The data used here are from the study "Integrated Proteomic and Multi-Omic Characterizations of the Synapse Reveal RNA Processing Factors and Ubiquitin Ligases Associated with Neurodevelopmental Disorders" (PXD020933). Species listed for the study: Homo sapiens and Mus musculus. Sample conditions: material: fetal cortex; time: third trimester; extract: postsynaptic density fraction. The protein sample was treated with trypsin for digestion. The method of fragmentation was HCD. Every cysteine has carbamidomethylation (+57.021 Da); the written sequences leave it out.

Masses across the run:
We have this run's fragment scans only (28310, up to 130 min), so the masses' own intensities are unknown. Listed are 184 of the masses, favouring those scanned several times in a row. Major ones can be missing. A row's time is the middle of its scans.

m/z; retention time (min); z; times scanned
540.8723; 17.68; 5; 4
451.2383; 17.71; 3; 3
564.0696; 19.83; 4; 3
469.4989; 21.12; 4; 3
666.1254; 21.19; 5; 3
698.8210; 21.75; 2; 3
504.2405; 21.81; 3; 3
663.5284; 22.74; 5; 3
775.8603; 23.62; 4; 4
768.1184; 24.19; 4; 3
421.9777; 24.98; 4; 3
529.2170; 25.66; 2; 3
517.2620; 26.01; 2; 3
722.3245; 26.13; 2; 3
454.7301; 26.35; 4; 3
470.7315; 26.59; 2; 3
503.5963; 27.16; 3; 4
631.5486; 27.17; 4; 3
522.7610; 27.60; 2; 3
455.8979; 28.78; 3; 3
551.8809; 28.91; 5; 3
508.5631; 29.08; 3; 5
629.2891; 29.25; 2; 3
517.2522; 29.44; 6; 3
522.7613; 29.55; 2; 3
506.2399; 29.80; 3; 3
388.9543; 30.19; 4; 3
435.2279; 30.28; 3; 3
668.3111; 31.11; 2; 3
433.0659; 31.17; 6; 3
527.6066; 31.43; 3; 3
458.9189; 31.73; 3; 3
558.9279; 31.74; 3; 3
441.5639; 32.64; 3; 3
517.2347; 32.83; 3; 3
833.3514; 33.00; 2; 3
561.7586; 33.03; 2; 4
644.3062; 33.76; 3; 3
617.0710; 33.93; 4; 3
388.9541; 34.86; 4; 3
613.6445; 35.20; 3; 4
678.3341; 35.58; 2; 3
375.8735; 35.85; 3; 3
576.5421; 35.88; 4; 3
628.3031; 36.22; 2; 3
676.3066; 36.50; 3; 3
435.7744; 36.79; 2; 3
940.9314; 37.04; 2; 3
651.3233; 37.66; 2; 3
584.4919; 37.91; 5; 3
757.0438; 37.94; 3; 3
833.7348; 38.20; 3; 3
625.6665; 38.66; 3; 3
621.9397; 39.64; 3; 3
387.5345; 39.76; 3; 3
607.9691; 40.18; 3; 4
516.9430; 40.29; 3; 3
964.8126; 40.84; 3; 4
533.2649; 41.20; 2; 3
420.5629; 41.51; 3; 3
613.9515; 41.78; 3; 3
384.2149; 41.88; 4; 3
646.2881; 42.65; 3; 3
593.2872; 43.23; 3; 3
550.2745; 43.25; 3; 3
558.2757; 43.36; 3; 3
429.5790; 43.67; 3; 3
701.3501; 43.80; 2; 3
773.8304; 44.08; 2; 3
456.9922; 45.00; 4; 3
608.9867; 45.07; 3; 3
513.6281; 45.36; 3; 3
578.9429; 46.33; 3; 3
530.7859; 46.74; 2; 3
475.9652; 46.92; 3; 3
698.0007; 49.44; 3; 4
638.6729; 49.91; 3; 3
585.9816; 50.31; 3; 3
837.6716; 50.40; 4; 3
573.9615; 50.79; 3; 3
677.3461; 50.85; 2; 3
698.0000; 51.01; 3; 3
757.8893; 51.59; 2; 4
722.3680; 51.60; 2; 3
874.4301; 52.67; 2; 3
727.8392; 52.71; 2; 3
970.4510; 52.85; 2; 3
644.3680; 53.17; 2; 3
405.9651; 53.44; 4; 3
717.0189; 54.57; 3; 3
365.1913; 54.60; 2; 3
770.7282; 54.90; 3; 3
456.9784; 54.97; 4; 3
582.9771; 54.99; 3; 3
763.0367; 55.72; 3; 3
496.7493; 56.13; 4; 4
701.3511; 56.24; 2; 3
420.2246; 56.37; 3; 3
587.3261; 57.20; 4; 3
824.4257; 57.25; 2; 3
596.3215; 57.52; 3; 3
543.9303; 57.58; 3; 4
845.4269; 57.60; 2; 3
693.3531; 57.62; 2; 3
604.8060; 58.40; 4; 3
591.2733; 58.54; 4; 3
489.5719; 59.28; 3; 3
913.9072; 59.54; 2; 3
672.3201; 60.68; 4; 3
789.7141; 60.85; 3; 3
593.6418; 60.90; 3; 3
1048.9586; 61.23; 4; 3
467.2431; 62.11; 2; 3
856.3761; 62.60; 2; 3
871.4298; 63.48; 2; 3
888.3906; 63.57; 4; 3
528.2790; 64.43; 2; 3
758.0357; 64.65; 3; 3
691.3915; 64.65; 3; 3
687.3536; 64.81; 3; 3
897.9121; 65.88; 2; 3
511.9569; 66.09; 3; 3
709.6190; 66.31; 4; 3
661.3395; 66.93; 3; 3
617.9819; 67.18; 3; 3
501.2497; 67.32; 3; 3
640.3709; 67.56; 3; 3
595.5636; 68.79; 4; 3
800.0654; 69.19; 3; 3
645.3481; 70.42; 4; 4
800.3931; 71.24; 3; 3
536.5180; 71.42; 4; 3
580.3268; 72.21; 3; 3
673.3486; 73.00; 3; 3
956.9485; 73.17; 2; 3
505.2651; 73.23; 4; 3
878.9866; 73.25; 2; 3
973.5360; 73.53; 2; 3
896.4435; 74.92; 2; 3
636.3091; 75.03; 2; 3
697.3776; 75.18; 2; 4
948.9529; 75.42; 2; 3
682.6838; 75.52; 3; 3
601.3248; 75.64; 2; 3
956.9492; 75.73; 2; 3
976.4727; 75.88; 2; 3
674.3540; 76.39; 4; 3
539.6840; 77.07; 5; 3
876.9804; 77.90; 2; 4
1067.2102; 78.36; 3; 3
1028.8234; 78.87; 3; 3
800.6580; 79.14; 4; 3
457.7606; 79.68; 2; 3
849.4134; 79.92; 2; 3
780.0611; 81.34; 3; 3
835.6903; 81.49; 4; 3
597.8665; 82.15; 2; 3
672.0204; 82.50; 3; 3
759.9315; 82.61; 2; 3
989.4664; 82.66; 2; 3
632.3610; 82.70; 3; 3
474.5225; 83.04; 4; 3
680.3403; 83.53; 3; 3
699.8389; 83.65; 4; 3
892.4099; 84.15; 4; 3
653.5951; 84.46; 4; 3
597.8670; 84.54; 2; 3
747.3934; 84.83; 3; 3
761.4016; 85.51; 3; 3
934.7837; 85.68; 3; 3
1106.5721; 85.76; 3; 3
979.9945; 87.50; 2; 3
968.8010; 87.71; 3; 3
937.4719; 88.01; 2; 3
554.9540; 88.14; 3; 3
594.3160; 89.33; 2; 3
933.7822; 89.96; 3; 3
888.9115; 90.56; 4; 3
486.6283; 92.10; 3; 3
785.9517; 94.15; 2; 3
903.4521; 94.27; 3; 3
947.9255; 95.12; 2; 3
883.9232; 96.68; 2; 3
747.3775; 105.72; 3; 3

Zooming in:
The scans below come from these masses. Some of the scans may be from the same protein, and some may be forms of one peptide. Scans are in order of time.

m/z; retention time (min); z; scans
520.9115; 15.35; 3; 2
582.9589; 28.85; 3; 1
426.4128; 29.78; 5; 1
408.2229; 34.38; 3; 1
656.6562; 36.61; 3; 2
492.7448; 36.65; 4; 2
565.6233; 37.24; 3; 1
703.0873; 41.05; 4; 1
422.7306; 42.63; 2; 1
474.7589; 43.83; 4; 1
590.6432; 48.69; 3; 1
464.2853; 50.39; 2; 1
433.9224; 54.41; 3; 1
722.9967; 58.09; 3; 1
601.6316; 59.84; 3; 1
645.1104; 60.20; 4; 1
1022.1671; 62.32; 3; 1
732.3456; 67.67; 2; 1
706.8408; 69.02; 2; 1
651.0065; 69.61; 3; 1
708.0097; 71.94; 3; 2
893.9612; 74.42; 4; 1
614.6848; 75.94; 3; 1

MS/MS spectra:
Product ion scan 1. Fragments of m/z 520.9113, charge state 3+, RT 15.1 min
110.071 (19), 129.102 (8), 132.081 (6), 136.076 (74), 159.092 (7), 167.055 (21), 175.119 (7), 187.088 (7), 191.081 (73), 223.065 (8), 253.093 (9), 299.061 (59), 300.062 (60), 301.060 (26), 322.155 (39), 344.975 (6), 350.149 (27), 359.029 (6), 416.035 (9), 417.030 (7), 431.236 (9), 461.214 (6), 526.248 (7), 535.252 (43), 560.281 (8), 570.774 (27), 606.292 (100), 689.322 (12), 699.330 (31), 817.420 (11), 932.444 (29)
Fragment matches: 175.119 y1, 431.236 y4, 560.281 y5, 689.322 y6, 817.420 y7, 932.444 y8, 535.252 y9(2+), 570.774 y10(2+), 606.292 y11(2+), 699.330 y12(2+), 350.149 b2, 526.248 y9-H2O(2+), 322.155 a2, 253.093 internal-HD, 110.071 imm H, 136.076 imm Y, 159.092 imm W
Proposed sequence: YWAAHDKEEAANR
Est. probability: 99%

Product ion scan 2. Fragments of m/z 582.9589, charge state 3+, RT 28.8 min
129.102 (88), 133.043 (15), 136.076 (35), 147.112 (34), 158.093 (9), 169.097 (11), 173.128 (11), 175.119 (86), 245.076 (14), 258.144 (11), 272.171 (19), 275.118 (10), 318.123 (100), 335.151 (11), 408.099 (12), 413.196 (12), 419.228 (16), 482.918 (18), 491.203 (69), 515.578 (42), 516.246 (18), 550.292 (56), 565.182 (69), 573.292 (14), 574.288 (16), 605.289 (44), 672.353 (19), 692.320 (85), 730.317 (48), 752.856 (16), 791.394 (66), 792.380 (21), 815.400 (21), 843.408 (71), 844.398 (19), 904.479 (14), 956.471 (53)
Fragment matches: 147.112 y1, 419.228 y5, 605.289 y7, 692.320 y8, 791.394 y9, 904.479 y10, 245.076 b2, 730.317 b6, 843.408 b7, 956.471 b8, 129.102 y1-H2O, 258.144 y3-NH3, 413.196 b7-H2O(2+), 792.380 b16-NH3(2+), 815.400 a7
Proposed sequence: DERNQSIIVSGESGAGK
Est. probability: 99%

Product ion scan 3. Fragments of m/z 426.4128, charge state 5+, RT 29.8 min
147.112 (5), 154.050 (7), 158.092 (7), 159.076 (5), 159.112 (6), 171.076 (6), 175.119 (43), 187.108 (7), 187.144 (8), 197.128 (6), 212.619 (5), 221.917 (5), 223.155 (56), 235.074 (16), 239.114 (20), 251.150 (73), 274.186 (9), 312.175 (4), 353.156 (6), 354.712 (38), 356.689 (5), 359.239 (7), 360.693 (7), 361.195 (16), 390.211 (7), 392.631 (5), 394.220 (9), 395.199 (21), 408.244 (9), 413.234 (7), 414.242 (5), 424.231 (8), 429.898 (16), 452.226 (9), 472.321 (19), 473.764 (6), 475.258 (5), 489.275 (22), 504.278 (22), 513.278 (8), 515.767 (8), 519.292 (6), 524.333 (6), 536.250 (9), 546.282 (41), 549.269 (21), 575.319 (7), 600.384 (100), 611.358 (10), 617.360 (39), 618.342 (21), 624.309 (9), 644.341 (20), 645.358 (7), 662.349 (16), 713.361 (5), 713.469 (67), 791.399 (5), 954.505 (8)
Fragment matches: 175.119 y1, 359.239 y3, 575.319 y5, 356.689 y6(2+), 413.234 y7(2+), 954.505 y8, 546.282 y9(2+), 644.341 y11(2+), 429.898 y11(3+), 239.114 b2, 353.156 b3, 452.226 b4, 158.092 y1-NH3, 424.231 a4
Proposed sequence: THNVCASAPVHEIHESALR
Est. probability: 99%

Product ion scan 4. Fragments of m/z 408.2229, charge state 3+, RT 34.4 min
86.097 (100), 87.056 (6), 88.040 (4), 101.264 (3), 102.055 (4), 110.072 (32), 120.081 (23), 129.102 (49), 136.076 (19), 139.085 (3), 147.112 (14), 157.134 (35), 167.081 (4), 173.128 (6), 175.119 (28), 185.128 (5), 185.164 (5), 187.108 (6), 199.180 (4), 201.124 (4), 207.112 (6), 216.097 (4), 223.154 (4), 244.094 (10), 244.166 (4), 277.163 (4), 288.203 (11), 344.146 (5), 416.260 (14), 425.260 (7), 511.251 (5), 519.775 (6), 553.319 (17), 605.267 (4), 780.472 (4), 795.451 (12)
Fragment matches: 175.119 y1, 416.260 y3, 553.319 y4, 277.163 y4(2+), 795.451 y6, 519.775 y8(2+), 185.128 b2, 511.251 y8-NH3(2+), 157.134 a2, 216.097 internal-NE-CO, 244.094 internal-NE, 86.097 imm L/I, 87.056 imm N, 102.055 imm E, 110.072 imm H
Proposed sequence: ALNEELHLQR
Est. probability: 99%

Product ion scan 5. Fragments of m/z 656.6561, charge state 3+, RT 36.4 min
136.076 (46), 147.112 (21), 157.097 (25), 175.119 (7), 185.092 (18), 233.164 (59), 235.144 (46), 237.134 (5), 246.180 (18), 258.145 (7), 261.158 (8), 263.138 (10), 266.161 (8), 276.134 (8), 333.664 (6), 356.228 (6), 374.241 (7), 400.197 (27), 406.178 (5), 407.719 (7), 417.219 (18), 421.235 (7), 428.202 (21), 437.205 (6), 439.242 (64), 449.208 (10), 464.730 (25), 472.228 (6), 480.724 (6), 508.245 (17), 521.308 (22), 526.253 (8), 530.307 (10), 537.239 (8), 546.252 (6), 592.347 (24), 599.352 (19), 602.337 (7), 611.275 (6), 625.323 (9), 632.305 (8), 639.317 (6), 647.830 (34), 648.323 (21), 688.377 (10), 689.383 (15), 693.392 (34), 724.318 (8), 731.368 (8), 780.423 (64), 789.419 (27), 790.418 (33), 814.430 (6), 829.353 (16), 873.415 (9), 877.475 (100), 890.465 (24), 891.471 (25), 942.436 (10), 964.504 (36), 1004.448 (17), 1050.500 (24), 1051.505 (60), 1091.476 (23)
Fragment matches: 147.112 y1, 246.180 y2, 374.241 y3, 521.308 y4, 261.158 y4(2+), 592.347 y5, 693.392 y6, 780.423 y7, 877.475 y8, 439.242 y8(2+), 964.504 y9, 263.138 b2, 400.197 b3, 873.415 b7, 437.205 b7(2+), 1004.448 b8, 1091.476 b9, 356.228 y3-H2O, 428.202 b7-H2O(2+), 537.239 b9-H2O(2+), 235.144 a2, 157.097 internal-SP-CO, 185.092 internal-SP, 237.134 internal-VH, 266.161 internal-HK, 276.134 internal-FQ, 632.305 internal-PSTAFQ, 136.076 imm Y
Proposed sequence: YVHKDETMSPSTAFQVK
Est. probability: 99%

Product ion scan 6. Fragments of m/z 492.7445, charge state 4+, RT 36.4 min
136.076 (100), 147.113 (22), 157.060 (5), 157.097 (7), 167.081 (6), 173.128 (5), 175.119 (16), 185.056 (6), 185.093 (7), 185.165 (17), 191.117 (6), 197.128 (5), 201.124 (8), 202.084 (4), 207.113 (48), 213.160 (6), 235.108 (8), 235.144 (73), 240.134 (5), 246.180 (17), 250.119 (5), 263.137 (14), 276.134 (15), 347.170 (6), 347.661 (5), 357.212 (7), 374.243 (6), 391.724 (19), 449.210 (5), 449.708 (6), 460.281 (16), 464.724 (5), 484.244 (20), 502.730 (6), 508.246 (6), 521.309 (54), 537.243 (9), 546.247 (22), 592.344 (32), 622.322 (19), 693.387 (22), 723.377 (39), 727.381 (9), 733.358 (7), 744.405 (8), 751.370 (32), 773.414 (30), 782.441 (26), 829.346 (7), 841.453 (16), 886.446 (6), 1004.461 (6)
Same neutral mass as scan 5, in a different charge state and at about the same time. Shared peaks include that scan's b2, b8, y1, y2, y3, y4, y5 and y6.
Fragment matches: 147.113 y1, 246.180 y2, 374.243 y3, 521.309 y4, 592.344 y5, 693.387 y6, 263.137 b2, 1004.461 b8, 502.730 b8(2+), 546.247 b9(2+), 357.212 y3-NH3, 537.243 b9-H2O(2+), 235.144 a2, 157.097 internal-SP-CO, 167.081 internal-SP-H2O, 185.093 internal-SP, 276.134 internal-FQ, 347.170 internal-AFQ, 136.076 imm Y
Proposed sequence: YVHKDETMSPSTAFQVK
Est. probability: 99%

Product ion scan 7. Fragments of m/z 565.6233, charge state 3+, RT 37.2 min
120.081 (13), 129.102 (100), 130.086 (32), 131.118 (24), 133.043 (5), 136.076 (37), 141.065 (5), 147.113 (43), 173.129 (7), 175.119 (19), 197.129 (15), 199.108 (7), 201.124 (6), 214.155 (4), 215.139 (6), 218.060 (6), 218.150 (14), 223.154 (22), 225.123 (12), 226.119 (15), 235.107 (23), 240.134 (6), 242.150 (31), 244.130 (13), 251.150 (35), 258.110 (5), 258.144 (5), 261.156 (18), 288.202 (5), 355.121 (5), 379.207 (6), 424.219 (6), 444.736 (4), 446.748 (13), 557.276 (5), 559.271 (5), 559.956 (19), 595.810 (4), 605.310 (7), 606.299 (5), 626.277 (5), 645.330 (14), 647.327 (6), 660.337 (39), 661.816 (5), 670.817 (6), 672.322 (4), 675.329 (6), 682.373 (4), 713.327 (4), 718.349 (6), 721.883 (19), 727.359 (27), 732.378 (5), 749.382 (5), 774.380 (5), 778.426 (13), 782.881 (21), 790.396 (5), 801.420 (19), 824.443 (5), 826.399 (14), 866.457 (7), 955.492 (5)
Fragment matches: 147.113 y1, 261.156 y2, 424.219 y3, 626.277 y5, 826.399 y7, 606.299 y10(2+), 670.817 y11(2+), 727.359 y12(2+), 242.150 b2, 129.102 y1-H2O, 130.086 y1-NH3, 244.130 y2-NH3, 661.816 y11-H2O(2+), 718.349 y12-H2O(2+), 782.881 y13-NH3(2+), 225.123 b2-NH3, 214.155 a2, 136.076 imm Y
Proposed sequence: LQLEQEKLSSDYNK
Est. probability: 99%

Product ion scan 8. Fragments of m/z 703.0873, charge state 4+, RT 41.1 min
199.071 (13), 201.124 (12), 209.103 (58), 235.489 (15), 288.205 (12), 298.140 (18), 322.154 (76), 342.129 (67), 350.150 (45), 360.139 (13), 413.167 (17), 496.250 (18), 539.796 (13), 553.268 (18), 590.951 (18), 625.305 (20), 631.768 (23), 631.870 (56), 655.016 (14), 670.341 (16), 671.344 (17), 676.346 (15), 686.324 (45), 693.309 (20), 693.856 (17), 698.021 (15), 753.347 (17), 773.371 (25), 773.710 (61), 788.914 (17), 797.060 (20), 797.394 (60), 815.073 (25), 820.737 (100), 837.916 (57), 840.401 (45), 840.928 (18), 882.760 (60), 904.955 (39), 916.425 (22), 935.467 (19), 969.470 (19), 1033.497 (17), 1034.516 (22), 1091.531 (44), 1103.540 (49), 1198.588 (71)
Fragment matches: 496.250 y4, 625.305 y5, 753.347 y6, 840.401 y7, 904.955 y16(2+), 969.470 y17(2+), 1033.497 y18(2+), 773.371 y20(3+), 797.060 y21(3+), 820.737 y22(3+), 882.760 y23(3+), 350.150 b2, 686.324 b18(3+), 322.154 a2, 773.710 y20(3+) iso1
Proposed sequence: YWAAHDKEEAANRVQVTSQEYSAR
Est. probability: 90%

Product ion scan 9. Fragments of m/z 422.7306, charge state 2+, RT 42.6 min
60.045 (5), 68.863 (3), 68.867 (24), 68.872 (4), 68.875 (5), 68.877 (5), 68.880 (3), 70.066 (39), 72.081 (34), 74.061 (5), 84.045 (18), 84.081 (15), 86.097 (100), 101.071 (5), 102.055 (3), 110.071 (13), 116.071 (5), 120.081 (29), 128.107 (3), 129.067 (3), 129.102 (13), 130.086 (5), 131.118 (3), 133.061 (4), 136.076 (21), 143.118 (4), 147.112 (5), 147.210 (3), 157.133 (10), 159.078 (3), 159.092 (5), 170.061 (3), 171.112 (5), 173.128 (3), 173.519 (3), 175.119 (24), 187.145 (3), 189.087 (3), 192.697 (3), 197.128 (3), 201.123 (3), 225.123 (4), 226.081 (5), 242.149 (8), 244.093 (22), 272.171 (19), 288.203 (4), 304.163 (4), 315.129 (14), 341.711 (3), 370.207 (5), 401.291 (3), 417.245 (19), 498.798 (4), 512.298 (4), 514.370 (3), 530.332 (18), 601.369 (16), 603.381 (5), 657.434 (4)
Fragment matches: 175.119 y1, 288.203 y2, 401.291 y3, 530.332 y4, 601.369 y5, 244.093 b2, 315.129 b3, 226.081 b2-H2O, 84.045 imm E-H2O, 86.097 imm L/I, 102.055 imm E
Proposed sequence: NEAEILR
Est. probability: 80%
Competing matches: NEAELLR [10%]
These differ only by I and L, which have the same mass.

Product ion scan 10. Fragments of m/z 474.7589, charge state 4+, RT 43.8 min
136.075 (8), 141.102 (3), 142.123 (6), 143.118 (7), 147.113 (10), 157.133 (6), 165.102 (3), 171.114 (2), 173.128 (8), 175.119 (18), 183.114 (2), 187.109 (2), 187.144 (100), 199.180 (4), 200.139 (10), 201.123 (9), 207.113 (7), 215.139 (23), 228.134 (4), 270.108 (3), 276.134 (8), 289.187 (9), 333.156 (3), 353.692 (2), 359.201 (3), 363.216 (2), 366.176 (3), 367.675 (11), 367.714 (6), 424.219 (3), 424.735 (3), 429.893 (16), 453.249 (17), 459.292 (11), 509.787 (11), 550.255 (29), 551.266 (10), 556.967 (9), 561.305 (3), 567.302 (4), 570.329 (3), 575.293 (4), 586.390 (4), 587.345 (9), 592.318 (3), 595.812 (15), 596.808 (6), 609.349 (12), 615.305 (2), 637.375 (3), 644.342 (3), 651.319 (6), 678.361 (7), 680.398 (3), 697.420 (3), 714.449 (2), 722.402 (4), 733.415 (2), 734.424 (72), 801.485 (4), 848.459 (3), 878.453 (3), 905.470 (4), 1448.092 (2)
Fragment matches: 175.119 y1, 550.255 y4, 678.361 y5, 848.459 y7, 424.735 y7(2+), 905.470 y8, 453.249 y8(2+), 509.787 y9(2+), 567.302 y10(2+), 595.812 y11(2+), 644.342 y12(2+), 429.893 y12(3+), 556.967 y16(3+), 228.134 b2, 609.349 b6, 878.453 b9, 722.402 b15(2+), 592.318 b6-NH3, 200.139 a2, 270.108 internal-PGD, 136.075 imm Y
Proposed sequence: NIRPAGPGDLGGLKPYDR
Est. probability: 99%

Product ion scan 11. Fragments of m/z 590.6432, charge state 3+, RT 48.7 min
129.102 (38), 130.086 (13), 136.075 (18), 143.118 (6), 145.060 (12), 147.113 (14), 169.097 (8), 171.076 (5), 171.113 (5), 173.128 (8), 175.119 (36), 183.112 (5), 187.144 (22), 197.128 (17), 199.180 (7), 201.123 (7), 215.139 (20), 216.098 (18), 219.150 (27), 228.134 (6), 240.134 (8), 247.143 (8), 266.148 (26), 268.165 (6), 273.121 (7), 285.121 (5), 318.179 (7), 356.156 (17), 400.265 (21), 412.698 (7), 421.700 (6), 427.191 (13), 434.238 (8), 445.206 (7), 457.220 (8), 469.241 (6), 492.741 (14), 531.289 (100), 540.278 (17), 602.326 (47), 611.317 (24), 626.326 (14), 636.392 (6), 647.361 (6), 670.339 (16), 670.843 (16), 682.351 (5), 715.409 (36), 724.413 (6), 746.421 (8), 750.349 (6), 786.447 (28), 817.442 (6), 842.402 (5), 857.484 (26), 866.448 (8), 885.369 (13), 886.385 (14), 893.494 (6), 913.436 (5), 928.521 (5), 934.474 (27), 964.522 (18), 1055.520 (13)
Fragment matches: 175.119 y1, 434.238 y4, 531.289 y5, 266.148 y5(2+), 602.326 y6, 715.409 y7, 786.447 y8, 857.484 y9, 928.521 y10, 145.060 b2, 216.098 b3, 445.206 b6, 842.402 b11, 913.436 b12, 1055.520 b14, 285.121 b4-H2O, 356.156 b5-H2O, 427.191 b6-H2O, 169.097 internal-AP, 240.134 internal-AAP, 469.241 internal-PAASAA
Proposed sequence: SGASAAPAASAAAALAPSATR
Est. probability: 99%

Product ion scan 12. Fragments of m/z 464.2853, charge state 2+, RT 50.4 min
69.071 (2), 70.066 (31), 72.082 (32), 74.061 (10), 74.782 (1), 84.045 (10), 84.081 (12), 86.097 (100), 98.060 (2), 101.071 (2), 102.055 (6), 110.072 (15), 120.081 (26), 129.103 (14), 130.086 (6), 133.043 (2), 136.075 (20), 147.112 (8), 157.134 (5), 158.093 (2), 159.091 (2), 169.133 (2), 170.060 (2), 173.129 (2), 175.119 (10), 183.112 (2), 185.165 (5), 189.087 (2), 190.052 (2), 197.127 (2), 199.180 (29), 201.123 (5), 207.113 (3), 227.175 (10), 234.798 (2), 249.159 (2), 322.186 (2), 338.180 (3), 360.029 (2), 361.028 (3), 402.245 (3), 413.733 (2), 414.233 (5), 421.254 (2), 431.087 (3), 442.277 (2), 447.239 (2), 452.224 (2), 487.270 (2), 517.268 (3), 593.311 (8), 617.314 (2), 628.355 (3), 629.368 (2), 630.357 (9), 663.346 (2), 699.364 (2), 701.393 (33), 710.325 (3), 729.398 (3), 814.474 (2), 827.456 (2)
Fragment matches: 175.119 y1, 402.245 y3, 517.268 y4, 630.357 y5, 701.393 y6, 814.474 y7, 227.175 b2, 158.093 y1-NH3, 199.180 a2, 86.097 imm L/I
Proposed sequence: LLAIDNIR
Est. probability: 99%

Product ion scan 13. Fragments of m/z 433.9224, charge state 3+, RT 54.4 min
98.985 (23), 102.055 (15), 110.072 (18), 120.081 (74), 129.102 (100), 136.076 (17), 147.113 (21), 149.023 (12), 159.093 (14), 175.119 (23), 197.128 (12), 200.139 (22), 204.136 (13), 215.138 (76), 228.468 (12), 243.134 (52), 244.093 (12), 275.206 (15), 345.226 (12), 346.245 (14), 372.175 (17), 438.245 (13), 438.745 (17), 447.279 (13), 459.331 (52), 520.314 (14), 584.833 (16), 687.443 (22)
Fragment matches: 147.113 y1, 275.206 y2, 346.245 y3, 459.331 y4, 687.443 y6, 243.134 b2, 372.175 b3, 129.102 y1-H2O, 520.314 y9-H2O(2+), 584.833 y10-H2O(2+), 215.138 a2, 200.139 internal-AK, 244.093 internal-QD, 102.055 imm E
Proposed sequence: LEELQDILAKK
Est. probability: 99%

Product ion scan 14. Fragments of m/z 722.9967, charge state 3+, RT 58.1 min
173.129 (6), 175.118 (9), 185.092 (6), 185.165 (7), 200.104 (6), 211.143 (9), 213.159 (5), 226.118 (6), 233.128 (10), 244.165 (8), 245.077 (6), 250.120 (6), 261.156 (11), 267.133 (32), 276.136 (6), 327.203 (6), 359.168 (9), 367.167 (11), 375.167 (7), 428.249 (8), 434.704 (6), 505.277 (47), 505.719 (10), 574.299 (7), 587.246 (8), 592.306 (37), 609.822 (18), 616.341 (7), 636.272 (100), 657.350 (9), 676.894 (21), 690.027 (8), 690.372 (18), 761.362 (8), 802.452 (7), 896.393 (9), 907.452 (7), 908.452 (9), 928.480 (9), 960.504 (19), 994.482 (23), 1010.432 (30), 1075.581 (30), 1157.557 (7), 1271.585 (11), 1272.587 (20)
Fragment matches: 261.156 y2, 505.277 y4, 592.306 y5, 907.452 y8, 994.482 y9, 1157.557 y10, 1271.585 y11, 359.168 b3, 636.272 b5, 367.167 b6(2+), 896.393 b7, 1010.432 b8, 505.719 b8(2+), 587.246 b9(2+), 574.299 y5-H2O, 185.092 internal-SP, 375.167 internal-YNP
Proposed sequence: SRDYNPYNYSDSISPFNK
Est. probability: 99%

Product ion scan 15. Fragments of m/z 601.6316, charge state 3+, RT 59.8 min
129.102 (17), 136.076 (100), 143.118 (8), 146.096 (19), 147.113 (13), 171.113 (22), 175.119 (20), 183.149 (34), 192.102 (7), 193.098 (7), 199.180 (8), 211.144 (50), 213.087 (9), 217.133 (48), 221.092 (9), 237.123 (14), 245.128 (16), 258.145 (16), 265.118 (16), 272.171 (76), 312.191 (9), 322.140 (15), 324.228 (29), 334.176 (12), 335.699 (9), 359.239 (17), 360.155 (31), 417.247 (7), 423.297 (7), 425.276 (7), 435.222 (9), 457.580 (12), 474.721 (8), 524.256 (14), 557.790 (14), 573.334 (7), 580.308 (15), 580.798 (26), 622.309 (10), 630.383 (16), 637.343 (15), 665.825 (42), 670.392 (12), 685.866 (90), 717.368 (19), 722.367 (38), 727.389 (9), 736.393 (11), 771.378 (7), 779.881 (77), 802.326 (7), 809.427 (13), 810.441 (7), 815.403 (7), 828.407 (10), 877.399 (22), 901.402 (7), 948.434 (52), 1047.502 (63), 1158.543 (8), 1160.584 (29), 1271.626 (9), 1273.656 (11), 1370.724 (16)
Fragment matches: 147.113 y1, 670.392 y7, 335.699 y7(2+), 665.825 y13(2+), 815.403 y16(2+), 129.102 y1-H2O
Proposed sequence: [Acetyl]-MLSVDMDNKGNGPVGVK
Est. probability: 45%

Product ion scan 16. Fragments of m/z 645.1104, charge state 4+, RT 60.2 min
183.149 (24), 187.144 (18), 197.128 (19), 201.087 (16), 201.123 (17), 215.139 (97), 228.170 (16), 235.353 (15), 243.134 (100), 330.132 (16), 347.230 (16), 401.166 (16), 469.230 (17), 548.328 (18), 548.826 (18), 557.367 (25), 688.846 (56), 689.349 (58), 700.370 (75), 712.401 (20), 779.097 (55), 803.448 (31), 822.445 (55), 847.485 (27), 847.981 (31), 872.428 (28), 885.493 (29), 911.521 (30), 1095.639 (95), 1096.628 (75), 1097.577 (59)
Fragment matches: 347.230 y3, 557.367 y5, 885.493 y9, 1095.639 y11, 548.328 y11(2+), 847.485 y17(2+), 911.521 y18(2+), 712.401 y21(3+), 779.097 y23(3+), 243.134 b2, 228.170 y2-H2O, 215.139 a2, 201.087 internal-EA, 201.123 internal-TV, 330.132 internal-EAE, 401.166 internal-AEEA, 548.826 y11(2+) iso1, 847.981 y17(2+) iso1
Proposed sequence: IEAEEAIKGLN[Deamidated]GQKPLGAAEPITVK
Est. probability: 75%

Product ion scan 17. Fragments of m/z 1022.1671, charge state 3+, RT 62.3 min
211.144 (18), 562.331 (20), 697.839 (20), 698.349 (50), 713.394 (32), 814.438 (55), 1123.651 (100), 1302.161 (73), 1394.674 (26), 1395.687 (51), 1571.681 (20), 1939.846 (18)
Fragment matches: 713.394 y7, 814.438 y8, 1123.651 y11, 562.331 y11(2+), 1939.846 b18, 211.144 internal-LP
Proposed sequence: NSM[Oxidation]SSLPTHSTSSSYQLDPLVTPVGPTSR selected as M+2
Est. probability: 60%

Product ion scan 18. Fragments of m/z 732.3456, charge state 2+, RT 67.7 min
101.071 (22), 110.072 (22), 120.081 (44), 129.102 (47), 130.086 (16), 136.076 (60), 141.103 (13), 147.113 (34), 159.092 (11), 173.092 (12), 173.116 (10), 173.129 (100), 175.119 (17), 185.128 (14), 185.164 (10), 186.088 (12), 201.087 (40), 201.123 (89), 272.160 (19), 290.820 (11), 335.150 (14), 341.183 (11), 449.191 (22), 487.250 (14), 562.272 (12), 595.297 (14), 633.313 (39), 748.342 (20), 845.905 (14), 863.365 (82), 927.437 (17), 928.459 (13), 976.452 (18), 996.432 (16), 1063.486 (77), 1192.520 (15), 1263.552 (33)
Fragment matches: 175.119 y1, 335.150 y2, 449.191 y3, 562.272 y4, 633.313 y5, 748.342 y6, 863.365 y7, 976.452 y8, 1063.486 y9, 1192.520 y10, 1263.552 y11, 201.123 b2, 272.160 b3, 173.129 a2, 173.092 internal-AE-CO, 185.128 internal-LA, 201.087 internal-AE
Proposed sequence: SLAESIDDALNCR
Est. probability: 99%

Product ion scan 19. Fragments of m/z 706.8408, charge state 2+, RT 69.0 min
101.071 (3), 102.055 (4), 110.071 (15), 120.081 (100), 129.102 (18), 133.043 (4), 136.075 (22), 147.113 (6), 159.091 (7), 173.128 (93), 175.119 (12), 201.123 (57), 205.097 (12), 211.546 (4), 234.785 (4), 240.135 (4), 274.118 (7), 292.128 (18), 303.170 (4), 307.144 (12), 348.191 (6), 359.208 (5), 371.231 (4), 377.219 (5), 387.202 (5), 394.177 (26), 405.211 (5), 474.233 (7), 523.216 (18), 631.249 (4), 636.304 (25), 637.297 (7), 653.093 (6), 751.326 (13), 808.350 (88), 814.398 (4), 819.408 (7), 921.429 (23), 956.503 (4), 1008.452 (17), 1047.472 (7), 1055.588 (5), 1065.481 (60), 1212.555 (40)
Fragment matches: 147.113 y1, 307.144 y2, 394.177 y3, 523.216 y4, 636.304 y5, 751.326 y6, 808.350 y7, 921.429 y8, 1008.452 y9, 1065.481 y10, 1212.555 y11, 201.123 b2, 348.191 b3, 405.211 b4, 129.102 y1-H2O, 1047.472 y10-H2O, 387.202 b4-H2O, 474.233 b5-H2O, 173.128 a2, 377.219 a4, 205.097 internal-FG, 274.118 internal-FGS-H2O, 292.128 internal-FGS, 102.055 imm E, 120.081 imm F, 133.043 imm C(cam)
Proposed sequence: SLFGSIGDIESCK
Est. probability: 99%

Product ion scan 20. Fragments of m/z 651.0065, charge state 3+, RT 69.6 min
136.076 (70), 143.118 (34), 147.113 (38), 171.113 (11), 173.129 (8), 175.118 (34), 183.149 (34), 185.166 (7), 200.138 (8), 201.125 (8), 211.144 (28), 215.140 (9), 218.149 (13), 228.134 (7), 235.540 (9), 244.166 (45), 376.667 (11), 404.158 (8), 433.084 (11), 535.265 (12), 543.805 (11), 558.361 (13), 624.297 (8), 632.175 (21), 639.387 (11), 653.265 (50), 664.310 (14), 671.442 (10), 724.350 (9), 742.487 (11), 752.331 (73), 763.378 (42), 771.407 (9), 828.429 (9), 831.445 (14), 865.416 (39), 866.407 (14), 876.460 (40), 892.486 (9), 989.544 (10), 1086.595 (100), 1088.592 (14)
Fragment matches: 175.118 y1, 535.265 y4, 664.310 y5, 763.378 y6, 876.460 y7, 989.544 y8, 1086.595 y9, 543.805 y9(2+), 653.265 b6, 752.331 b7, 376.667 b7(2+), 865.416 b8, 183.149 internal-IP-CO, 200.138 internal-QV-CO, 211.144 internal-IP, 228.134 internal-QV
Proposed sequence: HQDSGQVIPLIVESCIR
Est. probability: 99%

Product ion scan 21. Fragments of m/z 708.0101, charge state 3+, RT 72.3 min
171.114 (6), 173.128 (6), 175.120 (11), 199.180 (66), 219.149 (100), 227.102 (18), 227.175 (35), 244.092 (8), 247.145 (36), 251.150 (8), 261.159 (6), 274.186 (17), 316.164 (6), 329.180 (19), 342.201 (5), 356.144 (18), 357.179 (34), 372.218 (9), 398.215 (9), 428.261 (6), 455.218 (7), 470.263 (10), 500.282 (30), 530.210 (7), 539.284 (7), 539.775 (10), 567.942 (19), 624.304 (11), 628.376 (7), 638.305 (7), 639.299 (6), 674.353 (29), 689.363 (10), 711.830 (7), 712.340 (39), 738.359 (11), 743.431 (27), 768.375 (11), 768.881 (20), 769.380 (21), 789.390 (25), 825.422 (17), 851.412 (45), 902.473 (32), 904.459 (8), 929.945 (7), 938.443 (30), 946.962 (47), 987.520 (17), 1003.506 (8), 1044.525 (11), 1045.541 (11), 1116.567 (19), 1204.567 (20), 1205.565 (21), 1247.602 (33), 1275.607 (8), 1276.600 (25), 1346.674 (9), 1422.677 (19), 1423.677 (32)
Fragment matches: 175.120 y1, 674.353 y6, 789.390 y7, 902.473 y8, 1116.567 y10, 1247.602 y11, 624.304 y11(2+), 1346.674 y12, 738.359 y13(2+), 851.412 y15(2+), 938.443 y17(2+), 247.145 b2, 316.164 b3-H2O, 219.149 a2, 356.144 internal-PEE, 455.218 internal-PEEV
Proposed sequence: FVSSPEEVMDVIDEGKANR
Est. probability: 99%
Probable second peptide in the scan: ILGADLIFACGETEKPEVR (3+), giving 227.175 b2, 274.186 y2, 470.263 b5, 500.282 y4, 628.376 y5, 1204.567 y10, 1275.607 y11, 1422.677 y12

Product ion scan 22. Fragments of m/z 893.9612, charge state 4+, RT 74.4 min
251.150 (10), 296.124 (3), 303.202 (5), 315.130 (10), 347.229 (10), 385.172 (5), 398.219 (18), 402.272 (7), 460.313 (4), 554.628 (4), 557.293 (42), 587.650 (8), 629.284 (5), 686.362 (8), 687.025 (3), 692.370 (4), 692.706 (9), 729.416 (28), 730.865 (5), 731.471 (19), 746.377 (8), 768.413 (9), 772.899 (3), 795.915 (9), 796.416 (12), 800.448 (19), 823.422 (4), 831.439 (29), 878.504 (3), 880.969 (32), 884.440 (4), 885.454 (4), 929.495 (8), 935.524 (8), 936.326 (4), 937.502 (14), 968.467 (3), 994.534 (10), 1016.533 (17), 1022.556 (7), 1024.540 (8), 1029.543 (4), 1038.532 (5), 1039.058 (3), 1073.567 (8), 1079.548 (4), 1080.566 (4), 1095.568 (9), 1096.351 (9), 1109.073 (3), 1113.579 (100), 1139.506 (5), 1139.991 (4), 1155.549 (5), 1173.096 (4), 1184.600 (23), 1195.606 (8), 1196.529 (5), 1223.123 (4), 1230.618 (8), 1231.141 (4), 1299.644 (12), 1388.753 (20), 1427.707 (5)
Fragment matches: 303.202 y3, 402.272 y4, 729.416 y7, 800.448 y8, 929.495 y9, 1016.533 y10, 1113.579 y11, 557.293 y11(2+), 1184.600 y12, 1299.644 y13, 1427.707 y14, 1223.123 y24(2+), 746.377 b14(2+), 795.915 b15(2+), 831.439 b16(2+), 554.628 b16(3+), 880.969 b17(2+), 587.650 b17(3+), 937.502 b18(2+), 994.534 b19(2+), 692.370 b20(3+), 1073.567 b21(2+), 1230.618 b24(2+), 1095.568 y11-H2O, 1029.543 b20-NH3(2+), 315.130 internal-AQD, 385.172 internal-APSE, 692.706 b20(3+) iso1, 796.416 b15(2+) iso1
Proposed sequence: VKAFNNKGDGPYSLVAVINSAQDAPSEAPTEVGVK
Est. probability: 99%
Probable second peptide in the scan: KECENCDCLQGFQLTHSLGGGTGSGM[Oxidation]GTLLISK (4+), giving 347.229 y3, 460.313 y4, 731.471 y7, 878.504 y8, 935.524 y9, 1022.556 y10, 1096.351 b8

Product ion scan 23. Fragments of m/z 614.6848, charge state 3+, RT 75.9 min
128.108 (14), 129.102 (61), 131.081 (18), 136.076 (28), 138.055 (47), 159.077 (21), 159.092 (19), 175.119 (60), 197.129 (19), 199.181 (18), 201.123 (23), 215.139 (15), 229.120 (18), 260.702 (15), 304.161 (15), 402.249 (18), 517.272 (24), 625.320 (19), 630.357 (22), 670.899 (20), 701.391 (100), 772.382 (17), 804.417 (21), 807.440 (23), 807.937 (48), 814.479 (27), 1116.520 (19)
Relative to scan 12, the neutral mass is about 914.48 Da heavier. The peaks in common include that scan's y1, y3, y4, y5, y6 and y7.
Fragment matches: 175.119 y1, 402.249 y3, 517.272 y4, 630.357 y5, 701.391 y6, 814.479 y7, 670.899 y12(2+), 159.077 b2, 131.081 a2, 197.129 internal-TL-H2O, 201.123 internal-ID-CO, 215.139 internal-TL, 229.120 internal-ID
Proposed sequence: TGTLELGDKLLAIDNIR
Est. probability: 99%

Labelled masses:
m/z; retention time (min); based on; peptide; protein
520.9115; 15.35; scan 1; YWAAHDKEEAANR; CNTN1
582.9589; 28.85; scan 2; DERNQSIIVSGESGAGK; MYO5A
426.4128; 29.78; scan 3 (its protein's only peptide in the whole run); THNVCASAPVHEIHESALR; CCSAP (rests on one peptide)
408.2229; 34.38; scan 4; ALNEELHLQR; AKAP9
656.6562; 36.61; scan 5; YVHKDETMSPSTAFQVK; CNTN1
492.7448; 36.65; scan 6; YVHKDETMSPSTAFQVK; CNTN1
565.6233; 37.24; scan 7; LQLEQEKLSSDYNK; KIF5C
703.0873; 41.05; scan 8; YWAAHDKEEAANRVQVTSQEYSAR; CNTN1
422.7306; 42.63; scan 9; NEAEILR (I or L uncertain); KIF5C (or a close relative)
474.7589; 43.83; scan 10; NIRPAGPGDLGGLKPYDR; GRIP1
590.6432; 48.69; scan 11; SGASAAPAASAAAALAPSATR; CENPV
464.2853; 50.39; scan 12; LLAIDNIR; GRIP1 (or a close relative)
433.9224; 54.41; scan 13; LEELQDILAKK; TRIO
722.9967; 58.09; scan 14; SRDYNPYNYSDSISPFNK; CLASP2
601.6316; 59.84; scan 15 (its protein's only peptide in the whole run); [Acetyl]-MLSVDMDNKGNGPVGVK (only a guess); Samd13, if the peptide is right (rests on one peptide)
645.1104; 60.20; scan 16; IEAEEAIKGLN[Deamidated]GQKPLGAAEPITVK (uncertain); ELAVL3, if the peptide is right
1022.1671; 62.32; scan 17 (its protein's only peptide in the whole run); NSM[Oxidation]SSLPTHSTSSSYQLDPLVTPVGPTSR selected as M+2 (uncertain); LZTS1, if the peptide is right (rests on one peptide)
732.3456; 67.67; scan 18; SLAESIDDALNCR; IQSEC1
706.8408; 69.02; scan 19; SLFGSIGDIESCK; ELAVL3
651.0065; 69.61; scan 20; HQDSGQVIPLIVESCIR; a variant or close relative of SRGAP1
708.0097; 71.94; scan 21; FVSSPEEVMDVIDEGKANR; KIF5C
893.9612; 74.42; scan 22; VKAFNNKGDGPYSLVAVINSAQDAPSEAPTEVGVK; CNTN1
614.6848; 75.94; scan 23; TGTLELGDKLLAIDNIR; GRIP1

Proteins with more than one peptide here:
- Scans 1, 5, 6, 8 and 22: 4 peptides of Contactin-1 (CNTN1, Q12860). These scans cover residues 767-818 and 844-867 of its 1018 residues.
- Scans 7, 9 and 21: 3 peptides of Kinesin heavy chain isoform 5C (KIF5C, O60282). These scans cover residues 19-25, 173-191 and 742-755 of its 957 residues. 1 of the peptides could also come from a close relative.
- Scans 10, 12 and 23: 3 peptides of Glutamate receptor-interacting protein 1 (GRIP1, Q9Y3R0). These scans cover residues 614-630 and 1033-1050 of its 1128 residues. 1 of the peptides could also come from a close relative.